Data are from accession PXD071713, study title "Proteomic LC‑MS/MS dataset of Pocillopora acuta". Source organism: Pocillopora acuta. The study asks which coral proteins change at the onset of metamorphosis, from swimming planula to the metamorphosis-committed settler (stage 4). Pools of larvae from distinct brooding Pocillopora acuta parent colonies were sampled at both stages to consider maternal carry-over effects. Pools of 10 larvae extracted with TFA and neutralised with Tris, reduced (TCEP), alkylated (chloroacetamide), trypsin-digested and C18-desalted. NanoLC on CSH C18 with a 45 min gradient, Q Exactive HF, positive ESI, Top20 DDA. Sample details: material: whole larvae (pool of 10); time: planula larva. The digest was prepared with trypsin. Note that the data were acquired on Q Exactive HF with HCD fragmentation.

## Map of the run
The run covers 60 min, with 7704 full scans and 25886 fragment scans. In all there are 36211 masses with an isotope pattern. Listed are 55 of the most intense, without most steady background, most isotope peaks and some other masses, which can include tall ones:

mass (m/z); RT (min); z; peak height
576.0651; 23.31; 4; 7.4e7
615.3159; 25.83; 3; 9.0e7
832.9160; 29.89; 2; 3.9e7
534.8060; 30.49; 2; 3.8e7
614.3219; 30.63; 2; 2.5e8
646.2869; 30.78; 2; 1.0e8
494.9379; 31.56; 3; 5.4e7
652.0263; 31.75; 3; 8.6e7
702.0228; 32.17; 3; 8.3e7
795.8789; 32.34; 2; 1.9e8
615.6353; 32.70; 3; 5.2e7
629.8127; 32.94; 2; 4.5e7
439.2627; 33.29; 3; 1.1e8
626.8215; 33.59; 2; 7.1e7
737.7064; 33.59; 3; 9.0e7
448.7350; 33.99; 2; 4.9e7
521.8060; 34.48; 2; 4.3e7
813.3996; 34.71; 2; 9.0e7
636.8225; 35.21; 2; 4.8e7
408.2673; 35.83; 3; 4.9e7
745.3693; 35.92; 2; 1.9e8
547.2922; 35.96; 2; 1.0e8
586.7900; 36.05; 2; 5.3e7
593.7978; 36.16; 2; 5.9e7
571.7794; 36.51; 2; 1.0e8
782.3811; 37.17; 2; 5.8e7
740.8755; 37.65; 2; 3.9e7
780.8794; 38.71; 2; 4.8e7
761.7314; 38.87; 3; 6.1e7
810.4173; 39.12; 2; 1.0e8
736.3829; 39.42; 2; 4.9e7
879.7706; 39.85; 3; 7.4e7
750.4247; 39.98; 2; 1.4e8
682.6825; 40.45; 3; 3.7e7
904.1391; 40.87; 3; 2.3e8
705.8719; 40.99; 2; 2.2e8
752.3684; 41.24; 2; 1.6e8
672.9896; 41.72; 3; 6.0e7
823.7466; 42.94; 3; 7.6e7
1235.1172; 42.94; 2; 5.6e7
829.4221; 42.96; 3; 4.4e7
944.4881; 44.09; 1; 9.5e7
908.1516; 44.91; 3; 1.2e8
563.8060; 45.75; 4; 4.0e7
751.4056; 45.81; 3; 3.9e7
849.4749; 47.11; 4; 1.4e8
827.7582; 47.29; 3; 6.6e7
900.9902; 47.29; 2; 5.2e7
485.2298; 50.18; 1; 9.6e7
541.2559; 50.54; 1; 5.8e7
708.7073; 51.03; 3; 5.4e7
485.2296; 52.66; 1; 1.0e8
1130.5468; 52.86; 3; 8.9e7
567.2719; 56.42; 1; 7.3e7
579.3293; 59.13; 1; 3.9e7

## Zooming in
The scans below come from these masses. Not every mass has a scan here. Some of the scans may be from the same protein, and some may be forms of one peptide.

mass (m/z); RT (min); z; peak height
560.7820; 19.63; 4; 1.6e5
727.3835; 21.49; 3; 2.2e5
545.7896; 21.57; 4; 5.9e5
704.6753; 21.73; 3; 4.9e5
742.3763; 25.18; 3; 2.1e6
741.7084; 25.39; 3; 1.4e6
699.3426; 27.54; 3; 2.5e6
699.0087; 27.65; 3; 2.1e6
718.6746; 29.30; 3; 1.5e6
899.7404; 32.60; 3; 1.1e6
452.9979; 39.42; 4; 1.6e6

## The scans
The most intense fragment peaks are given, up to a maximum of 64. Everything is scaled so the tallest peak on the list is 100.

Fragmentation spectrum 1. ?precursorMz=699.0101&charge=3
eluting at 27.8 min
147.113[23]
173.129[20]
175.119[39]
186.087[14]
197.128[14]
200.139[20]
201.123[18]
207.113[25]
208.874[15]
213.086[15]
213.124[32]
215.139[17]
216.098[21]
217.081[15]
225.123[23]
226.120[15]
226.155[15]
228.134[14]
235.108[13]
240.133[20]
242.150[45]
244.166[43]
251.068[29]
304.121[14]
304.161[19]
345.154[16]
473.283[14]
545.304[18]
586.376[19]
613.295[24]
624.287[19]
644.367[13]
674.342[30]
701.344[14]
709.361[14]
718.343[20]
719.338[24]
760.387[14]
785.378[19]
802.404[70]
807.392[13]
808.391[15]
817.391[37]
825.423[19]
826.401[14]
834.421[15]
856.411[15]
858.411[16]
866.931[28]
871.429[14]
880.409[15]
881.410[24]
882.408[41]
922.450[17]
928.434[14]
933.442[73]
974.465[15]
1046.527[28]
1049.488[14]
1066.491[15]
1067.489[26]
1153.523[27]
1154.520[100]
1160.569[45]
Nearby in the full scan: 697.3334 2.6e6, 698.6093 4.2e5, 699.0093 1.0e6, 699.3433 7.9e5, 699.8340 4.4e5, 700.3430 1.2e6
Candidate peptides: {"FSQVSEEKNIMQEQLER": "99%"}
From: Myosin motor domain-containing protein (pdam_00005731, A0A3M6UZZ8, Pocillopora damicornis)
Fragment matches: y1 175.119; a2 207.113; b2 235.108; y2 304.161; b3-H2O 345.154; y4 545.304; y5 674.342; y11++ 709.361; y6-NH3 785.378; y6 802.404; y13-H2O++ 808.391; y13++ 817.391; y14-NH3++ 858.411; y14++ 866.931; y15-NH3++ 922.450; y7 933.442; y16++ 974.465; y8 1046.527; b9 1049.488; y9 1160.569

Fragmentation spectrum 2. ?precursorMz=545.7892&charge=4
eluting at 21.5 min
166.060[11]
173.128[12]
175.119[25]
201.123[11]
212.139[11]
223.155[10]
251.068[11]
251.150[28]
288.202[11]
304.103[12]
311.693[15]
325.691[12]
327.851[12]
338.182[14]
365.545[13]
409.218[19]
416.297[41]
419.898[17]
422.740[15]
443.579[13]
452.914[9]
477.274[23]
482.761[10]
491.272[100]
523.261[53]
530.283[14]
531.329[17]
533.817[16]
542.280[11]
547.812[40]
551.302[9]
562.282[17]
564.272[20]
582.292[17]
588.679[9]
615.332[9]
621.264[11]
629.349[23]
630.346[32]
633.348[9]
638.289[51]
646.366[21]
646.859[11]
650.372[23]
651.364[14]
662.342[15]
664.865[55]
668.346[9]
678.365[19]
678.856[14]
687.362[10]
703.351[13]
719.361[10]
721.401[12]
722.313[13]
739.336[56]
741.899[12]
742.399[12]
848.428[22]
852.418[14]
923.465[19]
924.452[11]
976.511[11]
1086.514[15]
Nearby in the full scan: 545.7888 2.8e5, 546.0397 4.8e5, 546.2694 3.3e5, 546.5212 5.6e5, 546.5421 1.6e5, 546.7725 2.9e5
Candidate peptides: {"KRHEVPPHIYAITDNAYR": "99%"}
From: Myosin motor domain-containing protein (pdam_00005731, A0A3M6UZZ8, Pocillopora damicornis)
Fragment matches: y1 175.119; HI-CO internal 223.155; HI internal 251.150; b5++ 325.691; b8+++ 327.851; y2 338.182; b9+++ 365.545; y3 409.218; b10+++ 419.898; b7++ 422.740; b11+++ 443.579; b8-NH3++ 482.761; b8++ 491.272; y4 523.261; b9++ 547.812; b4 551.302; y5-NH3 621.264; b10++ 629.349; b5-NH3 633.348; y5 638.289; b5 650.372; b11++ 664.865; b12++ 721.401; y6-NH3 722.313; y6 739.336; y7 852.418; y8 923.465; y9 1086.514

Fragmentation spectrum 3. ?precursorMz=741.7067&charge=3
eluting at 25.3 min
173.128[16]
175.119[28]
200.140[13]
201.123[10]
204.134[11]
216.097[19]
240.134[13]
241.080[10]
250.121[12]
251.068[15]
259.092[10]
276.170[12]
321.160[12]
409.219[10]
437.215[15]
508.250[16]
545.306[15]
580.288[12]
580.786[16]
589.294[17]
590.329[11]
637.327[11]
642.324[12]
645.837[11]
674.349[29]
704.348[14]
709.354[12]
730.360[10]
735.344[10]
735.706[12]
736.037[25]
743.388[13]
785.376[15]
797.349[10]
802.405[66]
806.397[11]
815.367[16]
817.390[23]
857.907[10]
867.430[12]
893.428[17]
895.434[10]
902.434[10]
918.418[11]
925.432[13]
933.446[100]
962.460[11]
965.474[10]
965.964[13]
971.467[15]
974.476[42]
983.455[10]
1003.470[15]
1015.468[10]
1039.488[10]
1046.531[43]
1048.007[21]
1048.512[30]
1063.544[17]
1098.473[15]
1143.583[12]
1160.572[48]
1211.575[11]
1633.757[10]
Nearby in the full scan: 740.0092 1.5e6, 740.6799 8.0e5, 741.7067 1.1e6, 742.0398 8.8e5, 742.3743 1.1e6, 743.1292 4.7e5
Against scan 1, this peptide measures about 128.09 Da heavier. The peaks in common include that scan's y5, y6, y7, y8, y9, y11++, y13++ and y16++.
Candidate peptides: {"KFSQVSEEKNIMQEQLER": "99%"}
From: Myosin motor domain-containing protein (pdam_00005731, A0A3M6UZZ8, Pocillopora damicornis)
Fragment matches: y1 175.119; SQ internal 216.097; EE-H2O internal 241.080; EE internal 259.092; b2 276.170; y4 545.306; b10-H2O++ 580.288; y9++ 580.786; b10++ 589.294; b5 590.329; b11-NH3++ 637.327; b11++ 645.837; y5 674.349; y11++ 709.354; parent-H2O+++ 735.706; parent-NH3+++ 736.037; y6-NH3 785.376; y6 802.405; b7 806.397; y13++ 817.390; b8-NH3 918.418; y7 933.446; y16-H2O++ 965.474; y16-NH3++ 965.964; y16++ 974.476; y17-NH3++ 1039.488; y8 1046.531; y17++ 1048.007; y17++ isotope 1048.512; b9 1063.544; y9 1160.572

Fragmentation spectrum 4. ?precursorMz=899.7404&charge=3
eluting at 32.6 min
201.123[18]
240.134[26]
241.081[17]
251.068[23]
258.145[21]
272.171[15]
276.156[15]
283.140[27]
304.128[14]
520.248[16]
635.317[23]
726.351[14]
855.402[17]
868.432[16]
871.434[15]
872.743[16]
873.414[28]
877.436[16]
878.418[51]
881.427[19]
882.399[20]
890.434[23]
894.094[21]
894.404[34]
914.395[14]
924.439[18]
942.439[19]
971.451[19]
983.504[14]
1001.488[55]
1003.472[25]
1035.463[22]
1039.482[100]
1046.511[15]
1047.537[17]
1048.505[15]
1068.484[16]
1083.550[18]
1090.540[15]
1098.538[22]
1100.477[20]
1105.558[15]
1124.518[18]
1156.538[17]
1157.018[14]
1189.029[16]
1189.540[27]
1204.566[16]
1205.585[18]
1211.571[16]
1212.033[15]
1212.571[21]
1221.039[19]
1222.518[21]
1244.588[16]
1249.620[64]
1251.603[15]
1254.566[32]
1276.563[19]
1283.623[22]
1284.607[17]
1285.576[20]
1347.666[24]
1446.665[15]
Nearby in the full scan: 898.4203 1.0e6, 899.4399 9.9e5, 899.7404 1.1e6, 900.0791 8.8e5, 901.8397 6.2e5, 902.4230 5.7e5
Candidate peptides: {"KQELEELLNDQM[+15.9949]ERFDEEEEK": "60%", "other": "40%"}
From: Myosin motor domain-containing protein (pdam_00005731, A0A3M6UZZ8, Pocillopora damicornis), if the peptide is right
Fragment matches: b2-NH3 240.134; y2-H2O 258.145; y2 276.156; b14-NH3++ 878.418; y14-CH4SO++ 882.399; y14++ 914.395; y16++ 1035.463; y18-CH4SO++ 1124.518; y18++ 1156.538; b19++ 1211.571; y19-H2O++ 1212.033; y19++ 1221.039; y20-NH3++ 1276.563

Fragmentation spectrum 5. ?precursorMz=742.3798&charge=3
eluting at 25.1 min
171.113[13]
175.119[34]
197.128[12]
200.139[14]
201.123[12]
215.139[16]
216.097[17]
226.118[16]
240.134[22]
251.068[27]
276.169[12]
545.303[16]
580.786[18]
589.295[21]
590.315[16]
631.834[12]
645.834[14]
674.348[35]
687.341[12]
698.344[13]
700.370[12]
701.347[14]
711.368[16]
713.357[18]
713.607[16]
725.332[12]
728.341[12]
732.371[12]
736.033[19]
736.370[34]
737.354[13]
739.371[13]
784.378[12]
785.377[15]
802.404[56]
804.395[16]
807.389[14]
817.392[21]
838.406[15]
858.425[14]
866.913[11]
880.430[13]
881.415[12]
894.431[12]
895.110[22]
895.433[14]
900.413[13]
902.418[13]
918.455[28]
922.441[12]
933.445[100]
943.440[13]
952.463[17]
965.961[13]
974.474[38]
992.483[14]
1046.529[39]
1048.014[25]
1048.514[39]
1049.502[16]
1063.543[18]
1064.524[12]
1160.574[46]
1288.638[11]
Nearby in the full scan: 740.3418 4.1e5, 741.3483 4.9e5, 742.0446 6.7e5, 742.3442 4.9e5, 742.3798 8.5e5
Candidate peptides: {"KFSQVSEEKNIMQEQLER isolated at M+2": "99%"}
From: Myosin motor domain-containing protein (pdam_00005731, A0A3M6UZZ8, Pocillopora damicornis)
Fragment matches: y1 175.119; SQ internal 216.097; b2 276.169; y4 545.303; y9++ 580.786; b10++ 589.295; b11++ 645.834; y5 674.348; b12++ 711.368; parent-NH3+++ 736.033; parent-NH3+++ isotope 736.370; y6-NH3 785.377; y6 802.404; y13++ 817.392; y14-NH3++ 858.425; b15-NH3++ 895.433; y15-NH3++ 922.441; y7 933.445; y16-NH3++ 965.961; y16++ 974.474; y8 1046.529; y17++ 1048.014; y17++ isotope 1048.514; b9 1063.543; y9 1160.574

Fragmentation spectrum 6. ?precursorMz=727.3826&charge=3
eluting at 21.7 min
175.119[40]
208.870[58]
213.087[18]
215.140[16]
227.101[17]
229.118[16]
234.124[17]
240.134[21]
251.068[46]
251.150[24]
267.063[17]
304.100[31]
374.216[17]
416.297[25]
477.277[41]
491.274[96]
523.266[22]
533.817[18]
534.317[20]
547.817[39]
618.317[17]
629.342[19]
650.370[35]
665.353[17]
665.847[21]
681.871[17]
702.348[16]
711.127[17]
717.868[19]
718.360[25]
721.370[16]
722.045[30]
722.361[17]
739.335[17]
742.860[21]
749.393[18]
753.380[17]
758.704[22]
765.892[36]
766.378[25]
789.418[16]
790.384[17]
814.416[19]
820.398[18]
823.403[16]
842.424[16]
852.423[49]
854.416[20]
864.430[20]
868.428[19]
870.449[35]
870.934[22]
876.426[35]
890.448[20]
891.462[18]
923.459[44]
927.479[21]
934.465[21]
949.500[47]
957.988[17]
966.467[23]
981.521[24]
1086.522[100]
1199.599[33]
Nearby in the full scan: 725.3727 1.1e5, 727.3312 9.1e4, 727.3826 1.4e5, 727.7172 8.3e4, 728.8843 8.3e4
The same neutral mass as scan 2, at another charge and at about the same time. Shared peaks include that scan's b9++, b10++, y1, y4, y6, y7, y8 and y9.
Candidate peptides: {"KRHEVPPHIYAITDNAYR": "99%"}
From: Myosin motor domain-containing protein (pdam_00005731, A0A3M6UZZ8, Pocillopora damicornis)
Fragment matches: y1 175.119; b6++ 374.216; b8++ 491.274; y4 523.266; b9++ 547.817; b10++ 629.342; b5 650.370; parent-H2O+++ 721.370; y6 739.335; y13++ 765.892; y7 852.423; y15-H2O++ 870.934; y8 923.459; b8 981.521; y9 1086.522; y10 1199.599

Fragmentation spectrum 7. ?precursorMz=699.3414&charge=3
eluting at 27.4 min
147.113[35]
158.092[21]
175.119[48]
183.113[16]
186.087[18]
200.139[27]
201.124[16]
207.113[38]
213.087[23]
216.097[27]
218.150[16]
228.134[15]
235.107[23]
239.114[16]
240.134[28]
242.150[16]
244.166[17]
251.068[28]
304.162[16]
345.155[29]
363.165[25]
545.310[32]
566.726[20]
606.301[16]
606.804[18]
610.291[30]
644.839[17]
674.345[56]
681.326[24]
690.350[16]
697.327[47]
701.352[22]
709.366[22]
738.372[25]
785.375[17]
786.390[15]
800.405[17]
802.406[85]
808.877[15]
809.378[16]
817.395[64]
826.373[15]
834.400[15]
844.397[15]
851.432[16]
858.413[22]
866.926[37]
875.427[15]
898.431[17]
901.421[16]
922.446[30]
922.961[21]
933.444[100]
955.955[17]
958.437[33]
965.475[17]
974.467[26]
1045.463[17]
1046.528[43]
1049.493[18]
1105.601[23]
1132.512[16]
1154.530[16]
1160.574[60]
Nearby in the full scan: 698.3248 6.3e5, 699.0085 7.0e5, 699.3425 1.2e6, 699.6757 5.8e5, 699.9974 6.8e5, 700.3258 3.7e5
Candidate peptides: {"FSQVSEEKNIMQEQLER isolated at M+1": "99%"}
From: Myosin motor domain-containing protein (pdam_00005731, A0A3M6UZZ8, Pocillopora damicornis)
Fragment matches: y1-NH3 158.092; y1 175.119; QV-CO internal 200.139; a2 207.113; SQ internal 216.097; QV internal 228.134; b2 235.107; QL internal 242.150; y2 304.162; b3-H2O 345.155; b3 363.165; y4 545.310; y10++ 644.839; y5 674.345; y11++ 709.366; y6-NH3 785.375; y6 802.406; y13-NH3++ 808.877; y13-NH3++ isotope 809.378; y13++ 817.395; y14-NH3++ 858.413; y14++ 866.926; y15-NH3++ 922.446; y7 933.444; y16-H2O++ 965.475; y16++ 974.467; y8 1046.528; b9 1049.493; y9 1160.574

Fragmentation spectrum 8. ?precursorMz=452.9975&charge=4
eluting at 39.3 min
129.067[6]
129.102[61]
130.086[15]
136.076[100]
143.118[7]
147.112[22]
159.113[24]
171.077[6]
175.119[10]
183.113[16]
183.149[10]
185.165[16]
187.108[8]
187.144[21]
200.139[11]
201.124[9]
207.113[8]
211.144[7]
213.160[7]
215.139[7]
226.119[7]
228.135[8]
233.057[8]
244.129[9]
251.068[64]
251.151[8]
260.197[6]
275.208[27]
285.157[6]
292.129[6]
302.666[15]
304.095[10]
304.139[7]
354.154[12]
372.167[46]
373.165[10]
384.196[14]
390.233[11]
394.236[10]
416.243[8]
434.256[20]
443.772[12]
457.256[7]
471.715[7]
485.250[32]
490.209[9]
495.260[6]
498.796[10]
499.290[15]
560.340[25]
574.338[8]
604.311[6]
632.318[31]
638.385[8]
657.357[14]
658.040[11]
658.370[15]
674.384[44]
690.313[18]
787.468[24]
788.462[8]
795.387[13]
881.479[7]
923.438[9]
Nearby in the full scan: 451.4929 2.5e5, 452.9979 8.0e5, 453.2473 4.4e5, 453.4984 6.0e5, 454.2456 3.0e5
Candidate peptides: {"SFHIFYQVLNGLDKK": "99%"}
From: Myosin motor domain-containing protein (pdam_00005731, A0A3M6UZZ8, Pocillopora damicornis)
Fragment matches: y1-H2O 129.102; y1-NH3 130.086; Y immonium 136.076; y1 147.112; VL-CO internal 185.165; y3-NH3++ 187.108; QV-CO internal 200.139; a2 207.113; VL internal 213.160; QV internal 228.135; DK internal 244.129; HI internal 251.151; y2 275.208; LNG internal 285.157; YQ internal 292.129; b3-H2O 354.154; b3 372.167; y3 390.233; y7++ 394.236; y8++ 443.772; a4 457.256; b4 485.250; y9-H2O++ 498.796; y9-NH3++ 499.290; y5 560.340; b5 632.318; y6-NH3 657.357; y6 674.384; y7 787.468; b6 795.387; b7 923.438

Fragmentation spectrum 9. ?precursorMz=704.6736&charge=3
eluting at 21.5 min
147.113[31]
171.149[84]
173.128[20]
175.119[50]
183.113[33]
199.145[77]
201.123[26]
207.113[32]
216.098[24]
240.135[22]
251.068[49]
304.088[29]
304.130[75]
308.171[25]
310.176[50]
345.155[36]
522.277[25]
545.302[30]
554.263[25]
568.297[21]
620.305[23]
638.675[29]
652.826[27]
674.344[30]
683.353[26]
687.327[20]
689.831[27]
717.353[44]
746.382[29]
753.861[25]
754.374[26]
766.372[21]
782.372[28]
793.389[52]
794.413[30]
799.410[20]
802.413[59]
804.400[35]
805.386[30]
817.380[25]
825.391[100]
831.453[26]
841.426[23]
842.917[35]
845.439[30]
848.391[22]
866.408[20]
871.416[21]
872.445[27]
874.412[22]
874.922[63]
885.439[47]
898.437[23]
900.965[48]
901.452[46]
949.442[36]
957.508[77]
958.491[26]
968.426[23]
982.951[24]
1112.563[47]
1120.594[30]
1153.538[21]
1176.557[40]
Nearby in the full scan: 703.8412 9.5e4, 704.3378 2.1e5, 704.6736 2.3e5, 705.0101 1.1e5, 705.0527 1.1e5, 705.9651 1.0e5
Candidate peptides: {"FSQVSEEKNIM[+15.9949]QEQLER isolated at M+1": "99%"}
From: Myosin motor domain-containing protein (pdam_00005731, A0A3M6UZZ8, Pocillopora damicornis)
Fragment matches: y1 175.119; a2 207.113; b3-H2O 345.155; y4 545.302; y10++ 652.826; y5 674.344; y11++ 717.353; y13-CH4SO++ 793.389; y6 802.413; y13++ 825.391; y14-NH3++ 866.408; y14++ 874.922; y7-CH4SO 885.439; y7 949.442; y9-CH4SO 1112.563; y9 1176.557

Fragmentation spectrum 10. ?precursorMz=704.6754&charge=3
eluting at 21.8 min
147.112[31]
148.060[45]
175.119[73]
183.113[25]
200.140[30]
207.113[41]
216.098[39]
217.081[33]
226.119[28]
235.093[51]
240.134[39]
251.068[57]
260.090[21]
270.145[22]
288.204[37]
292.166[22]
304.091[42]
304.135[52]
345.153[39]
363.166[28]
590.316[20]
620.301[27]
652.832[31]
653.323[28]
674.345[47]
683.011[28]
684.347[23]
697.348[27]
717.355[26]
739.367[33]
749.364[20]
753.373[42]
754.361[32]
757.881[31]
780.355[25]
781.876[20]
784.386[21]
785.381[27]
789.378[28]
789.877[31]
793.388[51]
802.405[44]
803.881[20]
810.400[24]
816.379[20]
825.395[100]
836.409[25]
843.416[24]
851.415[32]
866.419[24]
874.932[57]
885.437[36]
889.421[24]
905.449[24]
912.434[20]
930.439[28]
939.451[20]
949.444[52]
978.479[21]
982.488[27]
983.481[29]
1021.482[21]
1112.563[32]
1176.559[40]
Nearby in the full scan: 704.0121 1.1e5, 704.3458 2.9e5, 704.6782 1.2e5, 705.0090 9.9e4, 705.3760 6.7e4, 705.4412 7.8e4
Candidate peptides: {"FSQVSEEKNIM[+15.9949]QEQLER isolated at M+1": "99%"}
From: Myosin motor domain-containing protein (pdam_00005731, A0A3M6UZZ8, Pocillopora damicornis)
Fragment matches: y1 175.119; a2 207.113; b3-H2O 345.153; b3 363.166; y10++ 652.832; y5 674.345; parent-CH4SO+++ 683.011; y11++ 717.355; y12++ 781.876; y6-H2O 784.386; y6-NH3 785.381; y13-CH4SO++ 793.388; y6 802.405; y13-H2O++ 816.379; y13++ 825.395; y14-NH3++ 866.419; y14++ 874.932; y7-CH4SO 885.437; y15-NH3++ 930.439; y7 949.444; y9-CH4SO 1112.563; y9 1176.559

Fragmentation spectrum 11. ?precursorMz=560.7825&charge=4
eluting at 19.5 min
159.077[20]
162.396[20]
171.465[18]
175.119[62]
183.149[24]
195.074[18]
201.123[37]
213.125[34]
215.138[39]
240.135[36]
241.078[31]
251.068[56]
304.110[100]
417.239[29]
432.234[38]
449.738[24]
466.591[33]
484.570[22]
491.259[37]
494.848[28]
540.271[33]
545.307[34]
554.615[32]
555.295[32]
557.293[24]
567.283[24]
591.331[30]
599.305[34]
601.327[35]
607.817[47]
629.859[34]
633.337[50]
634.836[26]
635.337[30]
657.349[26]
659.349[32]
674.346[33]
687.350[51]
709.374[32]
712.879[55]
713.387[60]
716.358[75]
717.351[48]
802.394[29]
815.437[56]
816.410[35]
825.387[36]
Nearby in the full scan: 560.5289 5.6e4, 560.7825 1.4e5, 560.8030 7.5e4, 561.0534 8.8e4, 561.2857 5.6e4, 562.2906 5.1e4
Candidate peptides: {"KFSQVSEEKNIM[+15.9949]QEQLER isolated at M+1": "90%"}
From: Myosin motor domain-containing protein (pdam_00005731, A0A3M6UZZ8, Pocillopora damicornis)
Fragment matches: y1 175.119; y3 417.239; b4 491.259; y4 545.307; b6-H2O 659.349; y5 674.346; y11++ 717.351; y6 802.394; y13++ 825.387

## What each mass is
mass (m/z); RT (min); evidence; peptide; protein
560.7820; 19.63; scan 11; KFSQVSEEKNIM[+15.9949]QEQLER isolated at M+1; Myosin motor domain-containing protein (A0A3M6UZZ8)
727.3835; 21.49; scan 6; KRHEVPPHIYAITDNAYR; Myosin motor domain-containing protein (A0A3M6UZZ8)
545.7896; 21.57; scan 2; KRHEVPPHIYAITDNAYR; Myosin motor domain-containing protein (A0A3M6UZZ8)
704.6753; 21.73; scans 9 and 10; FSQVSEEKNIM[+15.9949]QEQLER isolated at M+1; Myosin motor domain-containing protein (A0A3M6UZZ8)
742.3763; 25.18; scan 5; KFSQVSEEKNIMQEQLER isolated at M+2; Myosin motor domain-containing protein (A0A3M6UZZ8)
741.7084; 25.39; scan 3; KFSQVSEEKNIMQEQLER; Myosin motor domain-containing protein (A0A3M6UZZ8)
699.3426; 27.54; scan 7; FSQVSEEKNIMQEQLER isolated at M+1; Myosin motor domain-containing protein (A0A3M6UZZ8)
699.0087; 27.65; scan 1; FSQVSEEKNIMQEQLER; Myosin motor domain-containing protein (A0A3M6UZZ8)
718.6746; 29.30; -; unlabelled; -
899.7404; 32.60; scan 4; KQELEELLNDQM[+15.9949]ERFDEEEEK (uncertain); Myosin motor domain-containing protein (A0A3M6UZZ8), if the peptide is right
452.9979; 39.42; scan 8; SFHIFYQVLNGLDKK; Myosin motor domain-containing protein (A0A3M6UZZ8)

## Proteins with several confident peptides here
- Scans 1, 2, 3, 5, 6, 7, 8, 9, 10 and 11: 4 peptides of Myosin motor domain-containing protein (pdam_00005731, A0A3M6UZZ8, Pocillopora damicornis). These scans cover residues 139-156, 292-306 and 885-902 of its 1976 residues. Scan 4 may belong here too.